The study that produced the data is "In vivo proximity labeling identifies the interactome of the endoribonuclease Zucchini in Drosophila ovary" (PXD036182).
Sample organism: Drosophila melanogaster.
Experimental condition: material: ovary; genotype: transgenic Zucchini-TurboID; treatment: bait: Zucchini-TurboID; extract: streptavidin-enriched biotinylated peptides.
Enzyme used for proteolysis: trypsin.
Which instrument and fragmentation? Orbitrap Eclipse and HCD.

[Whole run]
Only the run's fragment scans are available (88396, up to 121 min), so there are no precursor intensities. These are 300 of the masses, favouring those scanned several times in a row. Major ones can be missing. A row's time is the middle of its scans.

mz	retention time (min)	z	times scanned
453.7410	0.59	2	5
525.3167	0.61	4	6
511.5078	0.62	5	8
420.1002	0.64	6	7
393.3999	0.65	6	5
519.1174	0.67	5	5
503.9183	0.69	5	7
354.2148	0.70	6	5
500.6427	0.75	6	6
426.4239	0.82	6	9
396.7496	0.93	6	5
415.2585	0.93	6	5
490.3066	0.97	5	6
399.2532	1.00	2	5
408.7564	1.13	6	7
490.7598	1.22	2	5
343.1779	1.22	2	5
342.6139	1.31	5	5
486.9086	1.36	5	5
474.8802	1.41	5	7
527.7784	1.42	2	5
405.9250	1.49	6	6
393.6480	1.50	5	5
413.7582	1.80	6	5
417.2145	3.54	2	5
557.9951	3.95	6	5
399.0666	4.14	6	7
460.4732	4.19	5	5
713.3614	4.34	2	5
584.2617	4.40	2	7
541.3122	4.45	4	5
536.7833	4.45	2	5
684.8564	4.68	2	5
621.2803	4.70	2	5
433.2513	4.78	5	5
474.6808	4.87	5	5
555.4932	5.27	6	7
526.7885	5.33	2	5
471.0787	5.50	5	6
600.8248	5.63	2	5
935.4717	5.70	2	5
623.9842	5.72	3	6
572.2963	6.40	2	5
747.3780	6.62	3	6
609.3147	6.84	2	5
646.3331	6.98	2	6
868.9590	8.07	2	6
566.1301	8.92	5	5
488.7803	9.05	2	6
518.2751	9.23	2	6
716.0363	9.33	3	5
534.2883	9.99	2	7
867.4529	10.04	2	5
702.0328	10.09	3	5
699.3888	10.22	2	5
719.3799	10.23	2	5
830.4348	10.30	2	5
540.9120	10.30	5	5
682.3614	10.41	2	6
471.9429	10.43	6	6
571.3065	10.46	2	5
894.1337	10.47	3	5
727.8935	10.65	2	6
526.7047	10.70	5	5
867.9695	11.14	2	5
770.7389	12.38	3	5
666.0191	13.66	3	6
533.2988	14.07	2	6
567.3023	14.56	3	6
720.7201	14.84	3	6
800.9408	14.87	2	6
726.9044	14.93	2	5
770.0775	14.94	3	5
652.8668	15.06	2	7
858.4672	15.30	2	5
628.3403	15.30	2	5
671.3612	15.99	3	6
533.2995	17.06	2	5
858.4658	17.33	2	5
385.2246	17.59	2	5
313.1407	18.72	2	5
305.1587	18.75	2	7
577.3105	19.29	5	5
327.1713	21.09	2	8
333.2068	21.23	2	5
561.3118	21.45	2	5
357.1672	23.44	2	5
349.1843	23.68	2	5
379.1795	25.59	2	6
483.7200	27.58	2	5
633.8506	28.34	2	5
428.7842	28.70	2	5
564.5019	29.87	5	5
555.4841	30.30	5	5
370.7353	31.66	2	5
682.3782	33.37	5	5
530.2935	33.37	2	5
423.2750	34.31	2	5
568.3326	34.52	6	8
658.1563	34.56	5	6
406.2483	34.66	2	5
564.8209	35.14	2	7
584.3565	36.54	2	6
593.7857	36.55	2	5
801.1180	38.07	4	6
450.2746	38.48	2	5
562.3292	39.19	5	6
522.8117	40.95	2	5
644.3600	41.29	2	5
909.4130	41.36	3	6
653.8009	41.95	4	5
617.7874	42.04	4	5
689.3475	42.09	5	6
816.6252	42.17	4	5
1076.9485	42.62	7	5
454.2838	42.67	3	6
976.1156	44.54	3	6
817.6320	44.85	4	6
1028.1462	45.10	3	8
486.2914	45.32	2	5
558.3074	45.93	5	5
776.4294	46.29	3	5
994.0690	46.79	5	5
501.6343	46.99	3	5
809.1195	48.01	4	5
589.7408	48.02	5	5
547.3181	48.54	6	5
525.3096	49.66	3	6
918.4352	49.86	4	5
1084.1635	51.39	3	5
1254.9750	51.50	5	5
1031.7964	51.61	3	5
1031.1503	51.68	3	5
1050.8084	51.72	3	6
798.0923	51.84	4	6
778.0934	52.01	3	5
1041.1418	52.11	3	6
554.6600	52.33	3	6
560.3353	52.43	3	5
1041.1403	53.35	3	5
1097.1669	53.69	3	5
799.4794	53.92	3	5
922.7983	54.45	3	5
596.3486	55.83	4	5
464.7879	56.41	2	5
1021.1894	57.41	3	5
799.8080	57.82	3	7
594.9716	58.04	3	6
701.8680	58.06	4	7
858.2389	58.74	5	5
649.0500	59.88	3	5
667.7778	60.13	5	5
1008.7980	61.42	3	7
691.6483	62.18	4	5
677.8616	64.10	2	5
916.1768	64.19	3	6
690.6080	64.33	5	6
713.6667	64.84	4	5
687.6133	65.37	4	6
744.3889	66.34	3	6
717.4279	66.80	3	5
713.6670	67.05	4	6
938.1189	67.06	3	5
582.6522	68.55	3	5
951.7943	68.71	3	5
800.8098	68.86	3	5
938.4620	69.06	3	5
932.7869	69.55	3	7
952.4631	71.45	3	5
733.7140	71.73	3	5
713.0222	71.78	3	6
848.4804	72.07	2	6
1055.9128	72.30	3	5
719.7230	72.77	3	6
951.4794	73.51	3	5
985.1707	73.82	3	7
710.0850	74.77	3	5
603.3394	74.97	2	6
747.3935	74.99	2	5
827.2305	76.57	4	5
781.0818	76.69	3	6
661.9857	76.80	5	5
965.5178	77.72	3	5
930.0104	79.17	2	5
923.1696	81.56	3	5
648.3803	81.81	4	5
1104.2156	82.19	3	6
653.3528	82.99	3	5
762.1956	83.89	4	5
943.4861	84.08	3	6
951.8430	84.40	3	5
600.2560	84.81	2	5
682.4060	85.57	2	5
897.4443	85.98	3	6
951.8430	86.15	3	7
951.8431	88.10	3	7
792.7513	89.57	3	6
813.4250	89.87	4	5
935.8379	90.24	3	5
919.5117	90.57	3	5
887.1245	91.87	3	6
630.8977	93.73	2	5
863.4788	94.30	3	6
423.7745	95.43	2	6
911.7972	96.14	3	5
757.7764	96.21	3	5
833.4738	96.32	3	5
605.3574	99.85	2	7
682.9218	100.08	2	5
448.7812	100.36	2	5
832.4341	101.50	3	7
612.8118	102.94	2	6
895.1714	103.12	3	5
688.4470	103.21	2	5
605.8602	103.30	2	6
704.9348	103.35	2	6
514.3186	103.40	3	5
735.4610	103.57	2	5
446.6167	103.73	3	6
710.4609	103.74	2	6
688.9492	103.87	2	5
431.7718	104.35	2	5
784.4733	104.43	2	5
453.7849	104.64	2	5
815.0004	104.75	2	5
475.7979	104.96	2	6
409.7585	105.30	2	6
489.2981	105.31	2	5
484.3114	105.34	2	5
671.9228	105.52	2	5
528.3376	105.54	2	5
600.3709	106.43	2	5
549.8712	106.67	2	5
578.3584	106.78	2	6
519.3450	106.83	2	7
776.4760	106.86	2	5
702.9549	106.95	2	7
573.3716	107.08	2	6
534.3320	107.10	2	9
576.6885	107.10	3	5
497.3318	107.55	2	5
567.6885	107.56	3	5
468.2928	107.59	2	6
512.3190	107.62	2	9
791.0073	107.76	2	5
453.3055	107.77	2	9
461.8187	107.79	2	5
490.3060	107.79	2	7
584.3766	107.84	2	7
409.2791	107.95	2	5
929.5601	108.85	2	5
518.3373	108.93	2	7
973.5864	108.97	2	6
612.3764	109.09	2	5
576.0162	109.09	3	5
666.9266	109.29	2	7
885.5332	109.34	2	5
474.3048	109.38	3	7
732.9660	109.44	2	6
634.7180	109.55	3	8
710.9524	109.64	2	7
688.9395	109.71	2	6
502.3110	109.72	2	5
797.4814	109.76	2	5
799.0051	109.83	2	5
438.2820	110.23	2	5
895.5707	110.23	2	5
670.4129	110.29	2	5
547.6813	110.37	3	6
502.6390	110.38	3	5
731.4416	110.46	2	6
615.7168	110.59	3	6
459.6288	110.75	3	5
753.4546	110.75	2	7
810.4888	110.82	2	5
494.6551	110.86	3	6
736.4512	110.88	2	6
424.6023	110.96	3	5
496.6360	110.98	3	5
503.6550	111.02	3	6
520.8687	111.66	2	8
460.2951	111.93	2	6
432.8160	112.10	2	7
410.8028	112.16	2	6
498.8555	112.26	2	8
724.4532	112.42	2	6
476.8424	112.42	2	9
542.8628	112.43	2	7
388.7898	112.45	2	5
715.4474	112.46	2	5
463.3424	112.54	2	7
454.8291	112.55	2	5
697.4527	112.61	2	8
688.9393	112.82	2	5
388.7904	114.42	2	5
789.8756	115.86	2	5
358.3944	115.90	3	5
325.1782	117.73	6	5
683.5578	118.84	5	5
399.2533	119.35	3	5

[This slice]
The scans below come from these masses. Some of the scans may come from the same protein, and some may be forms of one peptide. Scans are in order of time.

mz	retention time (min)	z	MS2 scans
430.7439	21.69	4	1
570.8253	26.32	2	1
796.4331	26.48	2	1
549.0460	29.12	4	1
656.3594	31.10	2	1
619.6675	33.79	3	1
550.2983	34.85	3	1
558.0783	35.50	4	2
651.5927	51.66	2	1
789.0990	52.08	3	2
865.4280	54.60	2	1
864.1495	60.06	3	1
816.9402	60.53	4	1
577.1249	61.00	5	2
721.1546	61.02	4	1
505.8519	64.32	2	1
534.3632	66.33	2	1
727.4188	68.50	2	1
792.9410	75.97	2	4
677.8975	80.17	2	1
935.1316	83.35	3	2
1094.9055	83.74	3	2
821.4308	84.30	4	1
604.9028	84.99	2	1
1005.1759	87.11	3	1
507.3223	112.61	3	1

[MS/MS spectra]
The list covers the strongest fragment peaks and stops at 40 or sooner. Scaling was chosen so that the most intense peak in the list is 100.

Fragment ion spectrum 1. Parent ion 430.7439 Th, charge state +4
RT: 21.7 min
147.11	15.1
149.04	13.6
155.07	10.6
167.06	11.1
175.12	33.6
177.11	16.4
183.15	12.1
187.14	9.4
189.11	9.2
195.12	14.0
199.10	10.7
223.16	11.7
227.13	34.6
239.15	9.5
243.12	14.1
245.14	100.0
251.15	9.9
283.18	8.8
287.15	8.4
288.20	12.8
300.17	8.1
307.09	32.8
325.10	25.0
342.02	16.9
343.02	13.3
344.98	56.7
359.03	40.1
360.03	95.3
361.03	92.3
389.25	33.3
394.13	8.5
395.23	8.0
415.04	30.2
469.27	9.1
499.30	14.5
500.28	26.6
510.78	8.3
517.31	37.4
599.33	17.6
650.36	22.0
Assigned peaks: 175.12: y(1) | 288.20: y(2) | 389.25: y(3) | 517.31: y(4) | 599.33: b(5) | 300.17: b(5)^2+ | 499.30: y(4)-H2O | 500.28: y(4)-NH3 | 469.27: b(9)-H2O^2+
Peptide call: KFVSHVVGTTFQTIR
How sure: 90%
Protein: Eukaryotic translation initiation factor 3 subunit K (eIF3k, Q9W2D9)

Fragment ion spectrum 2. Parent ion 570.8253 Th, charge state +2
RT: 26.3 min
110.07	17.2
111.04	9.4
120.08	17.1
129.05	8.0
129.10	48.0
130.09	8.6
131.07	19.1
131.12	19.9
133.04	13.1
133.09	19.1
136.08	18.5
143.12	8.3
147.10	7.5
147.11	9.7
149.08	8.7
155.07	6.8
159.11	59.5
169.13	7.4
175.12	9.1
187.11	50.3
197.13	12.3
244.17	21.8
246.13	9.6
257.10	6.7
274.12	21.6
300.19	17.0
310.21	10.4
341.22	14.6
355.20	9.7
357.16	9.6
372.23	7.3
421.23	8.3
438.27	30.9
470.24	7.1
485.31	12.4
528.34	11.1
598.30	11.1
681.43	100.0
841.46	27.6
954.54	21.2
Assigned peaks: 147.11: y(1) | 244.17: y(2) | 372.23: y(3) | 485.31: y(4) | 681.43: y(6) | 341.22: y(6)^2+ | 841.46: y(7) | 421.23: y(7)^2+ | 954.54: y(8) | 187.11: b(2) | 300.19: b(3) | 129.10: y(1)-H2O | 130.09: y(1)-NH3 | 355.20: y(3)-NH3 | 159.11: a(2) | 169.13: int PV-CO | 197.13: int PV | 246.13: int LC(cam)-CO | 274.12: int LC(cam) | 310.21: int PVL | 357.16: int C(cam)PV | 438.27: int PVLQ | 470.24: int VLC(cam)P | 133.04: immonium C(cam)
Peptide call: SVLC(cam)PVLQPK
How sure: 99%
Protein: Ras-related protein Rac1 (Rac1, P40792)

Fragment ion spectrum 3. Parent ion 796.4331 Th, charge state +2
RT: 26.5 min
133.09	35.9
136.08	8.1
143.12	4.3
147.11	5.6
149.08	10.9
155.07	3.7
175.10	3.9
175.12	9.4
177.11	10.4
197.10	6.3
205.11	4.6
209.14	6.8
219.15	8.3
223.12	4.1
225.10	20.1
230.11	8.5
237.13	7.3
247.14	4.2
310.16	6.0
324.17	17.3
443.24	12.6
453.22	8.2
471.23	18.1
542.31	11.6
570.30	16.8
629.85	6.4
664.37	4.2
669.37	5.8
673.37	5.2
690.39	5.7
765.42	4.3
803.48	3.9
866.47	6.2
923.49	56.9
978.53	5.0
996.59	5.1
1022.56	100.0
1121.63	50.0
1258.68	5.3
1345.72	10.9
Assigned peaks: 175.12: y(1) | 765.42: y(6) | 866.47: y(7) | 923.49: y(8) | 1022.56: y(9) | 1121.63: y(10) | 1258.68: y(11) | 629.85: y(11)^2+ | 1345.72: y(12) | 673.37: y(12)^2+ | 247.14: b(2) | 471.23: b(4) | 570.30: b(5) | 669.37: b(6) | 453.22: b(4)-H2O | 219.15: a(2) | 443.24: a(4) | 542.31: a(5) | 197.10: int SH-CO | 209.14: int HV-CO | 225.10: int SH | 230.11: int QT | 237.13: int HV | 324.17: int VSH
Peptide call: FVSHVVGTTFQTIR
How sure: 99%
Protein: Eukaryotic translation initiation factor 3 subunit K (eIF3k, Q9W2D9)

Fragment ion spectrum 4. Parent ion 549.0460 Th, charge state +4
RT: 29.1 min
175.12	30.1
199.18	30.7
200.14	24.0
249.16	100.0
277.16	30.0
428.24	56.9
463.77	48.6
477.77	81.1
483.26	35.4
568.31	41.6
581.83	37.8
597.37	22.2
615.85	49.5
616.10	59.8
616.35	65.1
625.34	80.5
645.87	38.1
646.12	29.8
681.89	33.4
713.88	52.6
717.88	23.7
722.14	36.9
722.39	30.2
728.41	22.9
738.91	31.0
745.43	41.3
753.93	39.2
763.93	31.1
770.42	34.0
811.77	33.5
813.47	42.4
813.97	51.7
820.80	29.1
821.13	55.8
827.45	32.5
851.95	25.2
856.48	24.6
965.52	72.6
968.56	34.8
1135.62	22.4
Assigned peaks: 175.12: y(1) | 745.43: y(6) | 965.52: y(8) | 483.26: y(8)^2+ | 1135.62: y(10) | 568.31: y(10)^2+ | 597.37: b(6) | 728.41: b(7)
Peptide call: GAQKVLMAC(cam)VGIGYTNINKR
How sure: 90%
Protein: Probable RNA 3'-terminal phosphate cyclase-like protein (Rtc1, P56175)

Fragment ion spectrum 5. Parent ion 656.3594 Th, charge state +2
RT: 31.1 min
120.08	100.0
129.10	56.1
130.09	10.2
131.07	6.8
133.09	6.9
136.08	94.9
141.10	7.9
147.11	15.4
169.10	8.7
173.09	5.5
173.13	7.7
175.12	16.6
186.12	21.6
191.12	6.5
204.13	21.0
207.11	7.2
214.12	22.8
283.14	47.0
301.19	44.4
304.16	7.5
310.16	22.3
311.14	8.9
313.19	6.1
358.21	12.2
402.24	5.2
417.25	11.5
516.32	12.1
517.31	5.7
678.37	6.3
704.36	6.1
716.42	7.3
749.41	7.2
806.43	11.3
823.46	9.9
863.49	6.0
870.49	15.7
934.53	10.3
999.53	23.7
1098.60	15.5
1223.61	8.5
Assigned peaks: 175.12: y(1) | 304.16: y(2) | 417.25: y(3) | 516.32: y(4) | 870.49: y(5) | 999.53: y(6) | 1098.60: y(7) | 214.12: b(2) | 313.19: b(3) | 186.12: a(2)
Peptide call: VNVEK(bio)VLER
How sure: 90%
Protein: Synaptobrevin (Syb, P18489)

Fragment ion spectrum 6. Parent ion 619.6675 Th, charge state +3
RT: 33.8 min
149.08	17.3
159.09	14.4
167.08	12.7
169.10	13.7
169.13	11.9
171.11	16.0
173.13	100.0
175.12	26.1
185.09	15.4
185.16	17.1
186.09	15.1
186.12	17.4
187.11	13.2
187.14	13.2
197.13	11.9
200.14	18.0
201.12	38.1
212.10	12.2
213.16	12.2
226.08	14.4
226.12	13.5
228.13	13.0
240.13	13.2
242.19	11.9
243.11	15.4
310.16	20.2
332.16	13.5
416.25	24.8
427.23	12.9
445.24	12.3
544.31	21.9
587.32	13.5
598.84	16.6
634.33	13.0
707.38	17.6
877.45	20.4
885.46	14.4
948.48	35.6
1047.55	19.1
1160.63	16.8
Assigned peaks: 877.45: y(7) | 948.48: y(8) | 1047.55: y(9) | 1160.63: y(10) | 243.11: b(2) | 242.19: y(2)-H2O | 226.08: b(2)-NH3
Peptide call: NQGQGLVIVAMQDDKIK
How sure: 90%
Protein: Eukaryotic translation initiation factor 3 subunit K (eIF3k, Q9W2D9)

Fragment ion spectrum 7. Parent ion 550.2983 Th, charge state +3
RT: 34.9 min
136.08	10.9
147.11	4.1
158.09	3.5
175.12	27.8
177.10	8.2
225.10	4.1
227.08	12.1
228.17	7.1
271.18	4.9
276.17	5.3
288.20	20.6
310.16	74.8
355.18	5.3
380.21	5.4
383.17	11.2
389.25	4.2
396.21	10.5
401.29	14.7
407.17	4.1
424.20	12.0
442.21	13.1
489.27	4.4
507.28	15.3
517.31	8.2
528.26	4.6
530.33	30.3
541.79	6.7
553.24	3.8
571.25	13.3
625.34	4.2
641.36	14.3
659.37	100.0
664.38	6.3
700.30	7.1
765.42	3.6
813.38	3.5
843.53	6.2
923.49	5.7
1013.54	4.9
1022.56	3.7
Relative to scan 3, this peptide measures about 57.02 Da heavier. The peaks in common include that scan's y(1), y(6), y(8) and y(9). Shifted by that mass: that scan's b(4) to 528.26.
Assigned peaks: 175.12: y(1) | 288.20: y(2) | 389.25: y(3) | 517.31: y(4) | 664.38: y(5) | 765.42: y(6) | 923.49: y(8) | 1022.56: y(9) | 528.26: b(4) | 158.09: y(1)-NH3 | 271.18: y(2)-NH3 | 177.10: a(1) | 276.17: a(2)
Peptide call: (cam)-FVSHVVGTTFQTIR
How sure: 65%
Also possible: FVSH(cam)VVGTTFQTIR (5%)
Protein: Eukaryotic translation initiation factor 3 subunit K (eIF3k, Q9W2D9), if the peptide is right

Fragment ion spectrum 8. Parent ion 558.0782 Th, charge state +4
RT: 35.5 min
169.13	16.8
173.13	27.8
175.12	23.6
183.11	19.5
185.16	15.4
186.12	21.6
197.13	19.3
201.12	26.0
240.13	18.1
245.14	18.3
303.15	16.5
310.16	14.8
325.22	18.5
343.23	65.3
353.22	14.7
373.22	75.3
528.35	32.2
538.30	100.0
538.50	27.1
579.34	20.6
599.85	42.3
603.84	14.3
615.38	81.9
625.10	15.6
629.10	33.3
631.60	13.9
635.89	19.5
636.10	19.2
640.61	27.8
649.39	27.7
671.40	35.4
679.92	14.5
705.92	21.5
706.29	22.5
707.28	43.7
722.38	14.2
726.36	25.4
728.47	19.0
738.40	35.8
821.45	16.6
Assigned peaks: 343.23: y(3) | 528.35: y(5) | 615.38: y(6) | 728.47: y(7) | 579.34: b(10)^2+ | 635.89: b(11)^2+ | 671.40: b(12)^2+ | 325.22: y(3)-H2O
Peptide call: GSNFLKQRLILAC(cam)LSGKPVK
How sure: 90%
Protein: Probable RNA 3'-terminal phosphate cyclase-like protein (Rtc1, P56175)

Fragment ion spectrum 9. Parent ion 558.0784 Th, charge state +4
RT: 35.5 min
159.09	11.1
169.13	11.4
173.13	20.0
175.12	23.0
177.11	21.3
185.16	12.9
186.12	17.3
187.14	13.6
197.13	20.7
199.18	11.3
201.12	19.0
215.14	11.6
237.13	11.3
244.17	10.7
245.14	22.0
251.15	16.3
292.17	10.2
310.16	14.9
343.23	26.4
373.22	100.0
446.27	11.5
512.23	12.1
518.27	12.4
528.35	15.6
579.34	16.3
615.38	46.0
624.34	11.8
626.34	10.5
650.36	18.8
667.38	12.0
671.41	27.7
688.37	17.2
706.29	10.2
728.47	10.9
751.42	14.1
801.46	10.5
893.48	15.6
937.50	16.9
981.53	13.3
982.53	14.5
Same precursor as scan 8 and at about the same time. The peaks in common include scan 8's b(10)^2+, b(12)^2+, y(3), y(5), y(6) and y(7).
Assigned peaks: 343.23: y(3) | 528.35: y(5) | 615.38: y(6) | 728.47: y(7) | 579.34: b(10)^2+ | 671.41: b(12)^2+ | 751.42: b(13)^2+
Peptide call: GSNFLKQRLILAC(cam)LSGKPVK
How sure: 90%
Protein: Probable RNA 3'-terminal phosphate cyclase-like protein (Rtc1, P56175)

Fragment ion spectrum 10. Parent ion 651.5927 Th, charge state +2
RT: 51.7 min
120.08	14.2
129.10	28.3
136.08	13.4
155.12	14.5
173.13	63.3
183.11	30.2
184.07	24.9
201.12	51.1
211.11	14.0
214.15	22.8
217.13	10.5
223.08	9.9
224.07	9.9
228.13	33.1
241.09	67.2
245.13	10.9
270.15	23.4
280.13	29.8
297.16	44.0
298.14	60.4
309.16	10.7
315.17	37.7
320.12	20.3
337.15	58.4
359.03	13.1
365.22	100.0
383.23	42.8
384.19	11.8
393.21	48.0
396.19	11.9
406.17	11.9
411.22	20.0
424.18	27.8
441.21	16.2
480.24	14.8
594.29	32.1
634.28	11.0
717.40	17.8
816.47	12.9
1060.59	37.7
Assigned peaks: -
Peptide call: unassigned

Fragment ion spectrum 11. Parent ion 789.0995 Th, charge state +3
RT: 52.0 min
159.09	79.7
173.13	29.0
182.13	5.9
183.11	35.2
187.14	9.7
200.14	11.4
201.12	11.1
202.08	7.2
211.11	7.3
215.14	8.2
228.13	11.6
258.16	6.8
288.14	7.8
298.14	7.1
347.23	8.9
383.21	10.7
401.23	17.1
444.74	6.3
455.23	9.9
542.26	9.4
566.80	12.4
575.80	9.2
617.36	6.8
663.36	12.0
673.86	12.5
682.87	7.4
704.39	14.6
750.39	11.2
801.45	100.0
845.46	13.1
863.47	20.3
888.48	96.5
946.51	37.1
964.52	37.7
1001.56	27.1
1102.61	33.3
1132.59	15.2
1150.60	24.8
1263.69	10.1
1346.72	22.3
Assigned peaks: 347.23: y(3) | 617.36: y(6) | 704.39: y(7) | 801.45: y(8) | 401.23: y(8)^2+ | 888.48: y(9) | 444.74: y(9)^2+ | 1001.56: y(10) | 1102.61: y(11) | 228.13: b(2) | 663.36: b(6) | 750.39: b(7) | 863.47: b(8) | 964.52: b(9) | 1150.60: b(10) | 575.80: b(10)^2+ | 1263.69: b(11) | 682.87: b(12)^2+ | 215.14: y(4)-NH3^2+ | 211.11: b(2)-NH3 | 845.46: b(8)-H2O | 946.51: b(9)-H2O | 1132.59: b(10)-H2O | 566.80: b(10)-H2O^2+ | 1346.72: b(12)-H2O | 673.86: b(12)-H2O^2+ | 200.14: a(2) | 173.13: int SI-CO | 183.11: int SI-H2O | 201.12: int SI | 288.14: int TW | 455.23: int PSGNV | 542.26: int PSGNVS | 159.09: immonium W
Peptide call: ININHASITWLTISPSGNVSIK
How sure: 99%
Protein: Serine/threonine-protein phosphatase Pgam5, mitochondrial (Pgam5, O46084)

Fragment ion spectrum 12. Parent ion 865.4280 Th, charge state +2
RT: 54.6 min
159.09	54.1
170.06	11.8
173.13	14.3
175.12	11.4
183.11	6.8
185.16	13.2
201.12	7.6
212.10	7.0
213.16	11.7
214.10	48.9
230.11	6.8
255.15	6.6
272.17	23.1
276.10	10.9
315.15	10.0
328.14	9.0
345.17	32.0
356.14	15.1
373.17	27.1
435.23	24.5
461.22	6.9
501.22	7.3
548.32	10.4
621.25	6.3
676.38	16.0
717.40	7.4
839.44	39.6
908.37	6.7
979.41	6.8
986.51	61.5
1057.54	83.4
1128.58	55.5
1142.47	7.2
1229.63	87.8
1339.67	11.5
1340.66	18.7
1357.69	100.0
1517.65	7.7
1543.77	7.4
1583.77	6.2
Assigned peaks: 175.12: y(1) | 272.17: y(2) | 435.23: y(3) | 548.32: y(4) | 676.38: y(5) | 839.44: y(6) | 986.51: y(7) | 1057.54: y(8) | 1128.58: y(9) | 1229.63: y(10) | 1357.69: y(11) | 1543.77: y(12) | 373.17: b(2) | 501.22: b(3) | 255.15: y(2)-NH3 | 1339.67: y(11)-H2O | 1340.66: y(11)-NH3 | 345.17: a(2) | 212.10: int QT-H2O | 230.11: int QT | 315.15: int WQ | 159.09: immonium W
Peptide call: WWQTAAFYQIYPR
How sure: 99%
Protein: alpha-glucosidase (Mal-A5, Q5U124)

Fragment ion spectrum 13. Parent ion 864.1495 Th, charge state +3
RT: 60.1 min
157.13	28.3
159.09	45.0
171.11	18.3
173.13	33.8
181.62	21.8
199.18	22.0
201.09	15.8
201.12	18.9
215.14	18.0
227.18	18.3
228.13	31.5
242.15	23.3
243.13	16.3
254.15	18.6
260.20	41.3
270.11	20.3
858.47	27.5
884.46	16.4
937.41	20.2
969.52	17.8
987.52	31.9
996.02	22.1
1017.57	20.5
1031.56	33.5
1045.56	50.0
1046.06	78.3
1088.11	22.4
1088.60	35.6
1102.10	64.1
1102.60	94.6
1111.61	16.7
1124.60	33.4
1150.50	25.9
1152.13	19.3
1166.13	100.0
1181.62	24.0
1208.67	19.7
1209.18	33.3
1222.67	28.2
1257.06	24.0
Assigned peaks: 260.20: y(2) | 242.15: b(3) | 996.02: b(18)^2+ | 1045.56: b(19)^2+ | 1102.10: b(20)^2+ | 1166.13: b(21)^2+ | 1222.67: b(22)^2+ | 1102.60: y(19)-NH3^2+ | 157.13: a(2) | 858.47: precursor-NH3^3+ | 171.11: int IG | 1046.06: b(19)^2+ isotope
Peptide call: AIGKMARVFSVLREESESVLQLK
How sure: 90%
Protein: Serine/threonine-protein phosphatase 2B catalytic subunit 2 (Pp2B-14D, Q27889) (or a close relative)

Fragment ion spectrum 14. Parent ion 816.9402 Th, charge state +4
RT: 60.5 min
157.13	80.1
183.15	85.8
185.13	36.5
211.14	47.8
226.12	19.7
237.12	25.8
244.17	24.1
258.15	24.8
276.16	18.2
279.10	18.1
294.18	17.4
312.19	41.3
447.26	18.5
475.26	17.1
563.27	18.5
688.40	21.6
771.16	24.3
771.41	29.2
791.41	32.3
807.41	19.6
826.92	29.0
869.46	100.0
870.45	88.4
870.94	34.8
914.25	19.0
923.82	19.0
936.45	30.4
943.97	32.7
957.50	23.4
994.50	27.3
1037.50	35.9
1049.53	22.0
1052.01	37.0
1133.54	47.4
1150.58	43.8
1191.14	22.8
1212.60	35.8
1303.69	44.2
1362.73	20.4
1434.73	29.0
Assigned peaks: 807.41: y(7) | 936.45: y(8) | 1049.53: y(9) | 1212.60: y(10) | 1191.14: y(22)^2+ | 1303.69: y(24)^2+ | 869.46: y(24)^3+ | 923.82: y(25)^3+ | 957.50: y(26)^3+ | 185.13: b(2) | 258.15: y(2)-NH3 | 157.13: a(2) | 294.18: int PIT-H2O | 312.19: int PIT | 475.26: int PITY
Peptide call: LAPITYPQGLAMAKEIGAVKYLEC(cam)SALTQK
How sure: 90%
Protein: Ras-related protein Rac1 (Rac1, P40792)
Further peaks fit a co-eluting peptide: AIYDTFSAFGNILSC(cam)KVATDEK (3+, m/z 817.40): 276.16: y(2) | 563.27: y(5) | 1037.50: y(9) | 1150.58: y(10) | 1434.73: y(13)

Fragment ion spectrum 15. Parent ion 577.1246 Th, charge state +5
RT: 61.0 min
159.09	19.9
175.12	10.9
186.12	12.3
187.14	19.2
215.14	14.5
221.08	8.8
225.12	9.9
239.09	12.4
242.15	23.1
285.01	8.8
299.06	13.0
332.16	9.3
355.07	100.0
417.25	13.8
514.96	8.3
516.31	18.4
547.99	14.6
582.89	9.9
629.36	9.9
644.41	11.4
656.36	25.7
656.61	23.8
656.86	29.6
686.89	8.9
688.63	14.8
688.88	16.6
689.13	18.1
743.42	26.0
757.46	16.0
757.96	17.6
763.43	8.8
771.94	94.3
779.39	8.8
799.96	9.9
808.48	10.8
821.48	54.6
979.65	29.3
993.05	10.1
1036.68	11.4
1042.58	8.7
Against scan 5, this peptide measures about 1569.88 Da heavier. The peaks in common include that scan's y(1), y(3) and y(4).
Assigned peaks: 175.12: y(1) | 417.25: y(3) | 516.31: y(4) | 644.41: y(5) | 686.89: y(11)^2+ | 771.94: y(13)^2+ | 514.96: y(13)^3+ | 821.48: y(14)^2+ | 547.99: y(14)^3+ | 993.05: y(17)^2+ | 1042.58: y(18)^2+ | 242.15: b(2) | 763.43: y(13)-NH3^2+ | 225.12: b(2)-NH3
Peptide call: LQQTQAKVDEVVGIMRVNVEKVLER
How sure: 90%
Protein: Synaptobrevin (Syb, P18489)

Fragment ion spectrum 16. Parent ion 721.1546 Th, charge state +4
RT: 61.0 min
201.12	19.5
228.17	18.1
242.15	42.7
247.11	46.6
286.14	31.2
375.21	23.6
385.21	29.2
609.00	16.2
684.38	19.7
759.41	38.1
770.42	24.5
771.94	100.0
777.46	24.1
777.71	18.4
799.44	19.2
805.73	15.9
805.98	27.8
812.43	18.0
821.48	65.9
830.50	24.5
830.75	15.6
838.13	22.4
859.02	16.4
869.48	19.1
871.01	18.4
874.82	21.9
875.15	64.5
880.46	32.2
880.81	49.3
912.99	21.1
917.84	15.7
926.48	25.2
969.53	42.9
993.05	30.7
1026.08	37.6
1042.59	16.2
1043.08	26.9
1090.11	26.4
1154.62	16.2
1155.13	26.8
Same neutral mass as scan 15, in a different charge state and at about the same time. Recurring here: scan 15's b(2), y(13)^2+, y(14)^2+, y(17)^2+ and y(18)^2+.
Assigned peaks: 771.94: y(13)^2+ | 821.48: y(14)^2+ | 871.01: y(15)^2+ | 993.05: y(17)^2+ | 1042.59: y(18)^2+ | 838.13: y(22)^3+ | 242.15: b(2) | 969.53: y(8)-NH3 | 812.43: b(15)-NH3^2+ | 385.21: int EVVG | 1043.08: y(18)^2+ isotope
Peptide call: LQQTQAKVDEVVGIMRVNVEKVLER
How sure: 90%
Protein: Synaptobrevin (Syb, P18489)

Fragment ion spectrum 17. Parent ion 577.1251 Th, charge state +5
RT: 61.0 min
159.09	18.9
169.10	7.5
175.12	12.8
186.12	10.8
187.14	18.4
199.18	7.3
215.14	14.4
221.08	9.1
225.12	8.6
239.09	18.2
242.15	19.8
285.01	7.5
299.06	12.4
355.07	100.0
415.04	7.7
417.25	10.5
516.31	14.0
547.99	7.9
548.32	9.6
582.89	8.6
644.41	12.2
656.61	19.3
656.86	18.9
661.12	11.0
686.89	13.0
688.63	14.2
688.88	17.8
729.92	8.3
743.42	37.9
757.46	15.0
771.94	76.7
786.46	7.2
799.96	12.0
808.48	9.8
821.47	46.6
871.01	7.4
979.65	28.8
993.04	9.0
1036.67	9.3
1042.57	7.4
Same neutral mass as scan 16, in a different charge state and at about the same time. The peaks in common include that scan's b(2), y(13)^2+, y(14)^2+, y(15)^2+, y(17)^2+ and y(18)^2+.
Assigned peaks: 175.12: y(1) | 417.25: y(3) | 516.31: y(4) | 644.41: y(5) | 686.89: y(11)^2+ | 743.42: y(12)^2+ | 771.94: y(13)^2+ | 821.47: y(14)^2+ | 547.99: y(14)^3+ | 871.01: y(15)^2+ | 993.04: y(17)^2+ | 1042.57: y(18)^2+ | 242.15: b(2) | 225.12: b(2)-NH3 | 548.32: y(14)^3+ isotope
Peptide call: LQQTQAKVDEVVGIMRVNVEKVLER
How sure: 99%
Protein: Synaptobrevin (Syb, P18489)

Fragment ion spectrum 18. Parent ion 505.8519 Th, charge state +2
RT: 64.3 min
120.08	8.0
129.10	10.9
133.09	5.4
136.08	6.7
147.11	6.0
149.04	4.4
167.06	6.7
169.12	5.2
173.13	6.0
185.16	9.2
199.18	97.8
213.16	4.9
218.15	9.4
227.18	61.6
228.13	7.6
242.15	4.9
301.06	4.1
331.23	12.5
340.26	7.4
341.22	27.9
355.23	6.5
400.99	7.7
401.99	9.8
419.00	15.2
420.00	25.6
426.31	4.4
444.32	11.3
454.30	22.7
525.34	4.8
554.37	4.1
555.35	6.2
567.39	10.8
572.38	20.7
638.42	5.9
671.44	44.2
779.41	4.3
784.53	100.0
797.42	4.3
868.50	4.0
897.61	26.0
Assigned peaks: 147.11: y(1) | 218.15: y(2) | 331.23: y(3) | 444.32: y(4) | 572.38: y(5) | 671.44: y(6) | 784.53: y(7) | 897.61: y(8) | 227.18: b(2) | 340.26: b(3) | 567.39: b(5) | 129.10: y(1)-H2O | 426.31: y(4)-H2O | 555.35: y(5)-NH3 | 199.18: a(2) | 185.16: int LV-CO | 213.16: int LV | 228.13: int VQ | 242.15: int QL | 341.22: int LVQ | 355.23: int QLL | 454.30: int LLVQ
Peptide call: ILLVQLLAK
How sure: 99%
Protein: GH11294p (SmydA-1, Q7K561)

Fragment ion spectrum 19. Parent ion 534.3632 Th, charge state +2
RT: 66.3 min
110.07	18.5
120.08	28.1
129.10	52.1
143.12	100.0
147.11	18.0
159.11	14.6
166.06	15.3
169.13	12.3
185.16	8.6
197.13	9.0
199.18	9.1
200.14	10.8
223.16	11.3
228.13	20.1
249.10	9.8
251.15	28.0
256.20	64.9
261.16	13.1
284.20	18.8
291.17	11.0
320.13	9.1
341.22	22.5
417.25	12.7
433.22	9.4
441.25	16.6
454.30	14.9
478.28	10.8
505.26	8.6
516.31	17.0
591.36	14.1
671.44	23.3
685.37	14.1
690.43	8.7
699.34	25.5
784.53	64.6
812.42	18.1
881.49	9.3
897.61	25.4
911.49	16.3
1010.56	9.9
Compared with scan 18, the neutral mass is about 57.02 Da heavier. Recurring here: that scan's y(1), y(6), y(7) and y(8). Moved by the same mass: scan 18's b(2) to 284.20.
Assigned peaks: 147.11: y(1) | 671.44: y(6) | 784.53: y(7) | 897.61: y(8) | 284.20: b(2) | 129.10: y(1)-H2O | 200.14: y(2)-H2O | 143.12: a(1) | 256.20: a(2) | 341.22: int LVQ | 454.30: int LLVQ
Peptide call: (cam)-ILLVQLLAK
How sure: 80%
Protein: GH11294p (SmydA-1, Q7K561), if the peptide is right

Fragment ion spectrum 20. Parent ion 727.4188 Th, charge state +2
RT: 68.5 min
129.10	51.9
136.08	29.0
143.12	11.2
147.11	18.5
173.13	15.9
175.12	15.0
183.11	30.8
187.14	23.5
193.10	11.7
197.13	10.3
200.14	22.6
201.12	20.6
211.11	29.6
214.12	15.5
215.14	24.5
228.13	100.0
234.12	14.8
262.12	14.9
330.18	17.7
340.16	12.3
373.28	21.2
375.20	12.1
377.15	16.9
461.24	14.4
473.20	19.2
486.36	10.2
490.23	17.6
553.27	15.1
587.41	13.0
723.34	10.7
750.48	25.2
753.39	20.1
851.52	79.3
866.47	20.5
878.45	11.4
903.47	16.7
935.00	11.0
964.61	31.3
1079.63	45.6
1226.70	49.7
Assigned peaks: 147.11: y(1) | 373.28: y(3) | 486.36: y(4) | 587.41: y(5) | 750.48: y(6) | 851.52: y(7) | 964.61: y(8) | 1079.63: y(9) | 1226.70: y(10) | 228.13: b(2) | 375.20: b(3) | 490.23: b(4) | 129.10: y(1)-H2O | 211.11: b(2)-NH3 | 473.20: b(4)-NH3 | 200.14: a(2) | 187.14: int IT-CO | 197.13: int IT-H2O | 215.14: int IT | 234.12: int NF-CO | 262.12: int NF | 377.15: int NFD | 136.08: immonium Y
Peptide call: LNFDITYTILLK
How sure: 99%
Protein: Eukaryotic translation initiation factor 3 subunit K (eIF3k, Q9W2D9)

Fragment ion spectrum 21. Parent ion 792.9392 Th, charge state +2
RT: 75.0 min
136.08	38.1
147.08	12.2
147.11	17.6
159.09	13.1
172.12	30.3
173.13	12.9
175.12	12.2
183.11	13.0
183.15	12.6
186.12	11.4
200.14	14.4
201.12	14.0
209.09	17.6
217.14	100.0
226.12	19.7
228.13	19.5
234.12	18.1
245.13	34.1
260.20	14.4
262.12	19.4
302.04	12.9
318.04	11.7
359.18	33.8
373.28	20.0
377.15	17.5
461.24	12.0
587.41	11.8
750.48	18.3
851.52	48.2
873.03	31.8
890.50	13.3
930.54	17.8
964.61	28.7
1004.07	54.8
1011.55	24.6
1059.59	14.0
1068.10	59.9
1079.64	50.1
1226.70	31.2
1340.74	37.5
Against scan 20, the neutral mass is about 131.04 Da heavier. The peaks in common include that scan's y(1), y(3), y(5), y(6), y(7), y(8), y(9) and y(10). Shifted by that mass: that scan's b(2) to 359.18 (b(3) here).
Assigned peaks: 147.11: y(1) | 260.20: y(2) | 373.28: y(3) | 587.41: y(5) | 750.48: y(6) | 851.52: y(7) | 964.61: y(8) | 1079.64: y(9) | 1226.70: y(10) | 1340.74: y(11) | 245.13: b(2) | 359.18: b(3) | 217.14: a(2) | 200.14: int LN-CO | 228.13: int LN | 234.12: int NF-CO | 262.12: int NF | 377.15: int NFD | 136.08: immonium Y
Peptide call: MLNFDITYTILLK
How sure: 99%
Protein: Eukaryotic translation initiation factor 3 subunit K (eIF3k, Q9W2D9)

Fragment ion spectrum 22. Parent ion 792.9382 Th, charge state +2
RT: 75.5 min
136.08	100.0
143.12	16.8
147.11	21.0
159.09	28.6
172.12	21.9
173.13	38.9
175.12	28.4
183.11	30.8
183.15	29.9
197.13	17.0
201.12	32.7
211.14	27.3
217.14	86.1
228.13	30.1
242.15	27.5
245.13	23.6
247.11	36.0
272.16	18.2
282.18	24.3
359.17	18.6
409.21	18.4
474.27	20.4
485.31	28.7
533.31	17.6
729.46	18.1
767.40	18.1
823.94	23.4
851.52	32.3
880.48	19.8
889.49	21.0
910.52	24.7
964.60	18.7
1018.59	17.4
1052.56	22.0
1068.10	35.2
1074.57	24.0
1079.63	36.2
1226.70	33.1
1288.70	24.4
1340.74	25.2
Same precursor as scan 21. The peaks in common include that scan's b(2), b(3), y(1), y(7), y(8), y(9), y(10) and y(11).
Assigned peaks: 147.11: y(1) | 851.52: y(7) | 964.60: y(8) | 1079.63: y(9) | 1226.70: y(10) | 1340.74: y(11) | 245.13: b(2) | 359.17: b(3) | 217.14: a(2) | 136.08: immonium Y
Peptide call: MLNFDITYTILLK
How sure: 99%
Protein: Eukaryotic translation initiation factor 3 subunit K (eIF3k, Q9W2D9)

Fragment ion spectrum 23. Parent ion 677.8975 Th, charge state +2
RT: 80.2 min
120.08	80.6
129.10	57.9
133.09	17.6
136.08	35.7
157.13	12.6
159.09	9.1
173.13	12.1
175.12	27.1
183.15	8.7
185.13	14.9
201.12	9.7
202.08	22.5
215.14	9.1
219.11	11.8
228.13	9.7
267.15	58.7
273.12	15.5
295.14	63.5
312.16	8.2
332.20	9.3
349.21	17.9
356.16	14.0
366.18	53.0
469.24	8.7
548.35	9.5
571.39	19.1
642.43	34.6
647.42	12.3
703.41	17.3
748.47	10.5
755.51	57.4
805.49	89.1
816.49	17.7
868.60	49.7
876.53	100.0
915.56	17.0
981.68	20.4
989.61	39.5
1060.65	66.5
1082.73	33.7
Assigned peaks: 175.12: y(1) | 548.35: y(4) | 647.42: y(5) | 748.47: y(6) | 805.49: y(7) | 876.53: y(8) | 989.61: y(9) | 1060.65: y(10) | 295.14: b(2) | 366.18: b(3) | 267.15: a(2) | 157.13: int AL-CO | 173.13: int TV-CO | 185.13: int AL | 201.12: int TV | 219.11: int FA | 332.20: int FAL | 120.08: immonium F
Peptide call: FFALAGTVFLLR
How sure: 99%
Protein: Ceramide phosphoethanolamine synthase (SMSr, Q9VS60)
Further peaks fit a co-eluting peptide: NSATLLLAALIVR (2+, m/z 677.92): 202.08: b(2) | 273.12: b(3) | 571.39: y(5) | 642.43: y(6) | 755.51: y(7) | 868.60: y(8) | 981.68: y(9) | 1082.73: y(10)

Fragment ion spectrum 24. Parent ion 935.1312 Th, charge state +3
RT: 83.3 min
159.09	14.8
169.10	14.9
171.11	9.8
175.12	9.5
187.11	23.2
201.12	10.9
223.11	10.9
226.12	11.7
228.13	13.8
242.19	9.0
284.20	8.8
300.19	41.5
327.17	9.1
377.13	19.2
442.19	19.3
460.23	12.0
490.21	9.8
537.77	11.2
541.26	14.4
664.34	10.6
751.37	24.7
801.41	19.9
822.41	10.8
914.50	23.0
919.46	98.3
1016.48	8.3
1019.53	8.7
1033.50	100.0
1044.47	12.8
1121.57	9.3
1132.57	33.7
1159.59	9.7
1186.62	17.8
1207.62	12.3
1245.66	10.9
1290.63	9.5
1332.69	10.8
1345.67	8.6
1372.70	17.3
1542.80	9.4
Assigned peaks: 175.12: y(1) | 664.34: y(5) | 751.37: y(6) | 822.41: y(7) | 919.46: y(8) | 460.23: y(8)^2+ | 1033.50: y(9) | 1132.57: y(10) | 1245.66: y(11) | 1332.69: y(12) | 1016.48: y(9)-NH3 | 223.11: a(2) | 169.10: int PA | 201.12: int SL | 226.12: int PQ | 300.19: int SLV | 327.17: int PQT | 442.19: int PQTD | 541.26: int PQTDV
Peptide call: SYPQTDVFLIC(cam)FSLVNPASFENVR
How sure: 90%
Protein: Ras-related protein Rac1 (Rac1, P40792) (or a close relative)

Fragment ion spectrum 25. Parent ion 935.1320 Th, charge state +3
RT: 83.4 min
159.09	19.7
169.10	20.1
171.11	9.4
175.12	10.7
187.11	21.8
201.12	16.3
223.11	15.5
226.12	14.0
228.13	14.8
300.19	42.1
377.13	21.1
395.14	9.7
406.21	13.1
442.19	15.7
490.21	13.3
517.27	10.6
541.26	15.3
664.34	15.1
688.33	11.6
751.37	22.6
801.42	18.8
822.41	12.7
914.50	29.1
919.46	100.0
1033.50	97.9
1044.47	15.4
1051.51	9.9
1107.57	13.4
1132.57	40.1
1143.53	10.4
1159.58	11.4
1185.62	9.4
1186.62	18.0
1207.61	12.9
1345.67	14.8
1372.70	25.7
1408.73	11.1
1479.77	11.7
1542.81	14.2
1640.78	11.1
The same precursor as scan 24 and at about the same time. Recurring here: scan 24's y(1), y(5), y(6), y(7), y(8), y(9) and y(10).
Assigned peaks: 175.12: y(1) | 517.27: y(4) | 664.34: y(5) | 751.37: y(6) | 822.41: y(7) | 919.46: y(8) | 1033.50: y(9) | 1132.57: y(10) | 1051.51: b(9) | 223.11: a(2) | 169.10: int PA | 201.12: int SL | 226.12: int PQ | 300.19: int SLV | 377.13: int C(cam)FS-H2O | 395.14: int C(cam)FS | 442.19: int PQTD | 541.26: int PQTDV
Peptide call: SYPQTDVFLIC(cam)FSLVNPASFENVR
How sure: 90%
Protein: Ras-related protein Rac1 (Rac1, P40792) (or a close relative)

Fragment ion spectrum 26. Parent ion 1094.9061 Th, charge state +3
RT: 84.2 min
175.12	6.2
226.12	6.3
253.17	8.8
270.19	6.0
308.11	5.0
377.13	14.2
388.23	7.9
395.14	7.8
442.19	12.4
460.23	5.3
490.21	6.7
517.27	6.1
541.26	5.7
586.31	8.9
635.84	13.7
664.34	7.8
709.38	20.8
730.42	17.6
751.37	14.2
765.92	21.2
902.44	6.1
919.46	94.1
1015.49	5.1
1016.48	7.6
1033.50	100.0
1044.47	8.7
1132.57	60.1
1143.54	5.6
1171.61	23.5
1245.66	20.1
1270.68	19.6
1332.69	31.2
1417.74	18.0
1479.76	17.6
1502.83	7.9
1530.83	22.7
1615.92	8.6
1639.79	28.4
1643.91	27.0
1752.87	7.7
Against scan 25, this peptide measures about 479.32 Da heavier. The peaks in common include scan 25's y(1), y(4), y(5), y(6), y(8), y(9) and y(10). Moved by the same mass: that scan's b(9) to 1530.83 (b(13) here).
Assigned peaks: 175.12: y(1) | 388.23: y(3) | 517.27: y(4) | 664.34: y(5) | 751.37: y(6) | 919.46: y(8) | 460.23: y(8)^2+ | 1033.50: y(9) | 1132.57: y(10) | 1245.66: y(11) | 1332.69: y(12) | 1479.76: y(13) | 1639.79: y(14) | 1752.87: y(15) | 270.19: b(2) | 730.42: b(6) | 1171.61: b(10) | 586.31: b(10)^2+ | 1270.68: b(11) | 635.84: b(11)^2+ | 1417.74: b(12) | 709.38: b(12)^2+ | 1530.83: b(13) | 765.92: b(13)^2+ | 1643.91: b(14) | 902.44: y(8)-NH3 | 1015.49: y(9)-H2O | 1016.48: y(9)-NH3 | 253.17: b(2)-NH3 | 1502.83: a(13) | 1615.92: a(14) | 226.12: int PQ | 308.11: int C(cam)F | 377.13: int C(cam)FS-H2O | 395.14: int C(cam)FS | 442.19: int PQTD | 541.26: int PQTDV
Peptide call: LRPLSYPQTDVFLIC(cam)FSLVNPASFENVR
How sure: 99%
Protein: Ras-related protein Rac1 (Rac1, P40792) (or a close relative)

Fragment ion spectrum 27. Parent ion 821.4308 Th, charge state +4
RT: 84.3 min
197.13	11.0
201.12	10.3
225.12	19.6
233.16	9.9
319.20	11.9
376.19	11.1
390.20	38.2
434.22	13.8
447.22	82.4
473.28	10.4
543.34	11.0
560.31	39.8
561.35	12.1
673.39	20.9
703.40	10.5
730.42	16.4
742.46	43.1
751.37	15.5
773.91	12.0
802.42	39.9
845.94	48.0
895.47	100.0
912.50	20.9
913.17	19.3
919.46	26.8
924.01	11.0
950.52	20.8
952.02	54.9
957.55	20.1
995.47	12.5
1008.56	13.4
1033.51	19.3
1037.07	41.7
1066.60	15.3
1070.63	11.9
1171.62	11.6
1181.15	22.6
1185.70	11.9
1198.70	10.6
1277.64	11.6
Same neutral mass as scan 26, in a different charge state and at about the same time. Shared peaks include that scan's b(6), b(10), y(6), y(8) and y(9).
Assigned peaks: 751.37: y(6) | 376.19: y(6)^2+ | 919.46: y(8) | 1033.51: y(9) | 730.42: b(6) | 1171.62: b(10)
Peptide call: LRPLSYPQTDVFLIC(cam)FSLVNPASFENVR
How sure: 60%
Protein: Ras-related protein Rac1 (Rac1, P40792) (or a close relative), if the peptide is right

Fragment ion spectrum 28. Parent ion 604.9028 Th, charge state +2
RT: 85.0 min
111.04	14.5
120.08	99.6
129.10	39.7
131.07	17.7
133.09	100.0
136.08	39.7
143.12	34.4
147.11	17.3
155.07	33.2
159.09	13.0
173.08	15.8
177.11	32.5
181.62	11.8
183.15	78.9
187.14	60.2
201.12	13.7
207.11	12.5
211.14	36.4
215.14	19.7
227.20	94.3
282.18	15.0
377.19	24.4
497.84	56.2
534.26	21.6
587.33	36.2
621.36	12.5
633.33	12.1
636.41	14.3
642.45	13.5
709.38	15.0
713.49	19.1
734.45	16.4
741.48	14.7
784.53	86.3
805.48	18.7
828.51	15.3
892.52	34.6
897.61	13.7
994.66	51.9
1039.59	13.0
Assigned peaks: 147.11: y(1) | 642.45: y(6) | 713.49: y(7) | 784.53: y(8) | 897.61: y(9) | 994.66: y(10) | 497.84: y(10)^2+ | 215.14: b(2) | 129.10: y(1)-H2O | 187.14: a(2) | 282.18: int PIA
Peptide call: TIPIAAVLAVLK
How sure: 99%
Protein: Mediator of RNA polymerase II transcription subunit 12 (kto, Q9VW47)

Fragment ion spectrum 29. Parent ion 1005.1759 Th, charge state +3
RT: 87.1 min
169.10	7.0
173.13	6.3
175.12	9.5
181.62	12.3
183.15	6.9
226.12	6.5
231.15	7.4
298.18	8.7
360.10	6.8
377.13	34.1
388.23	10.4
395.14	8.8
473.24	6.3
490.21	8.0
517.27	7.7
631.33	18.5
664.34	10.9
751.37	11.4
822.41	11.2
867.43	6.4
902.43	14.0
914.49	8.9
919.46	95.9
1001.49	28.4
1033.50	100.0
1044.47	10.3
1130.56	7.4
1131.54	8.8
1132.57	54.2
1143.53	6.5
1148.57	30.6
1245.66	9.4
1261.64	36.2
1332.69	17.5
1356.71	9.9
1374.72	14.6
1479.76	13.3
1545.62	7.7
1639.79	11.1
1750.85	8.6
Relative to scan 25, the neutral mass is about 210.13 Da heavier. The peaks in common include scan 25's y(1), y(4), y(5), y(6), y(7), y(8), y(9) and y(10). Moved by the same mass: scan 25's b(9) to 1261.64 (b(11) here).
Assigned peaks: 175.12: y(1) | 388.23: y(3) | 517.27: y(4) | 664.34: y(5) | 751.37: y(6) | 822.41: y(7) | 919.46: y(8) | 1033.50: y(9) | 1132.57: y(10) | 1245.66: y(11) | 1332.69: y(12) | 1479.76: y(13) | 1639.79: y(14) | 298.18: b(3) | 902.43: b(8) | 1001.49: b(9) | 1148.57: b(10) | 1261.64: b(11) | 1374.72: b(12) | 1130.56: b(10)-H2O | 1131.54: b(10)-NH3 | 1356.71: b(12)-H2O | 1750.85: b(15)-H2O | 183.15: a(2) | 169.10: int PA | 226.12: int PQ | 377.13: int C(cam)FS-H2O | 395.14: int C(cam)FS
Peptide call: PLSYPQTDVFLIC(cam)FSLVNPASFENVR
How sure: 99%
Protein: Ras-related protein Rac1 (Rac1, P40792) (or a close relative)

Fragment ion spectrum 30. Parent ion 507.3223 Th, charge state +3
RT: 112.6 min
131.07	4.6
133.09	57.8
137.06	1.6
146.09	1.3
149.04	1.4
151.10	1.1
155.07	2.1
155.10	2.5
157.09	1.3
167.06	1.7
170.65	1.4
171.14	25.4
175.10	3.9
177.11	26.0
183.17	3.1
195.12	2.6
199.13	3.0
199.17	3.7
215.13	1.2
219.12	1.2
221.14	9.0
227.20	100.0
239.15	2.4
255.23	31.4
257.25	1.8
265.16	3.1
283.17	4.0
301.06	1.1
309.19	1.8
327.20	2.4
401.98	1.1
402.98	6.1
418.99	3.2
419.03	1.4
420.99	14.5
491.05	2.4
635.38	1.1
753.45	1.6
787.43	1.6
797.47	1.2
Assigned peaks: -
Peptide call: unidentified

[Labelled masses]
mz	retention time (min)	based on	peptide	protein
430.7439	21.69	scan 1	KFVSHVVGTTFQTIR	eIF3k
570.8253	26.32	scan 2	SVLC(cam)PVLQPK	Rac1
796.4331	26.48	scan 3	FVSHVVGTTFQTIR	eIF3k
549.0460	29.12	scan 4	GAQKVLMAC(cam)VGIGYTNINKR	Rtc1
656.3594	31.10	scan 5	VNVEK(bio)VLER	Syb
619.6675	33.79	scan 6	NQGQGLVIVAMQDDKIK	eIF3k
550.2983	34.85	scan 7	(cam)-FVSHVVGTTFQTIR (uncertain)	eIF3k, if the peptide is right
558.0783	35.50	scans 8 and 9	GSNFLKQRLILAC(cam)LSGKPVK	Rtc1
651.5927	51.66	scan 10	unlabelled	-
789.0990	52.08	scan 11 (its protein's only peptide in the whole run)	ININHASITWLTISPSGNVSIK	Pgam5 (rests on one peptide)
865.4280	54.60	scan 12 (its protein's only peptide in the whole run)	WWQTAAFYQIYPR	Mal-A5 (rests on one peptide)
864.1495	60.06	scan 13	AIGKMARVFSVLREESESVLQLK	Pp2B-14D (or a close relative)
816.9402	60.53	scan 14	LAPITYPQGLAMAKEIGAVKYLEC(cam)SALTQK	Rac1
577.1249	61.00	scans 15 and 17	LQQTQAKVDEVVGIMRVNVEKVLER	Syb
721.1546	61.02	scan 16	LQQTQAKVDEVVGIMRVNVEKVLER	Syb
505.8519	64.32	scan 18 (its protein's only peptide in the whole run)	ILLVQLLAK	SmydA-1 (rests on one peptide)
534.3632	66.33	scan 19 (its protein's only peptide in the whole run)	(cam)-ILLVQLLAK (uncertain)	SmydA-1, if the peptide is right (rests on one peptide)
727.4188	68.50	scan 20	LNFDITYTILLK	eIF3k
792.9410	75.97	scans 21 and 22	MLNFDITYTILLK	eIF3k
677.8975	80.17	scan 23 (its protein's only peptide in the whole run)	FFALAGTVFLLR	SMSr (rests on one peptide)
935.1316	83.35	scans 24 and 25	SYPQTDVFLIC(cam)FSLVNPASFENVR	Rac1 (or a close relative)
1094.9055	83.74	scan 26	LRPLSYPQTDVFLIC(cam)FSLVNPASFENVR	Rac1 (or a close relative)
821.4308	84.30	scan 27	LRPLSYPQTDVFLIC(cam)FSLVNPASFENVR (uncertain)	Rac1 (or a close relative), if the peptide is right
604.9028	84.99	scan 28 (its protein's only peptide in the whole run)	TIPIAAVLAVLK	kto (rests on one peptide)
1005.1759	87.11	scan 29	PLSYPQTDVFLIC(cam)FSLVNPASFENVR	Rac1 (or a close relative)
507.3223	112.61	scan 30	unlabelled	-

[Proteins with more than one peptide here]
- Scans 1, 3, 6, 20, 21 and 22: 5 peptides of Eukaryotic translation initiation factor 3 subunit K (eIF3k, Q9W2D9). These scans cover residues 64-76, 144-158 and 185-201 of its 222 residues. Scan 7 may belong here too.
- Scans 2, 14, 24, 25, 26 and 29: 5 peptides of Ras-related protein Rac1 (Rac1, P40792). These scans cover residues 67-94, 134-163 and 175-184 of its 192 residues. 3 of the peptides could also come from a close relative. Scan 27 may belong here too.
- Scans 4, 8 and 9: 2 peptides of Probable RNA 3'-terminal phosphate cyclase-like protein (Rtc1, P56175). These scans cover residues 15-34 and 363-382 of its 384 residues.
- Scans 5, 15, 16 and 17: 2 peptides of Synaptobrevin (Syb, P18489). These scans cover residues 48-72 of its 152 residues.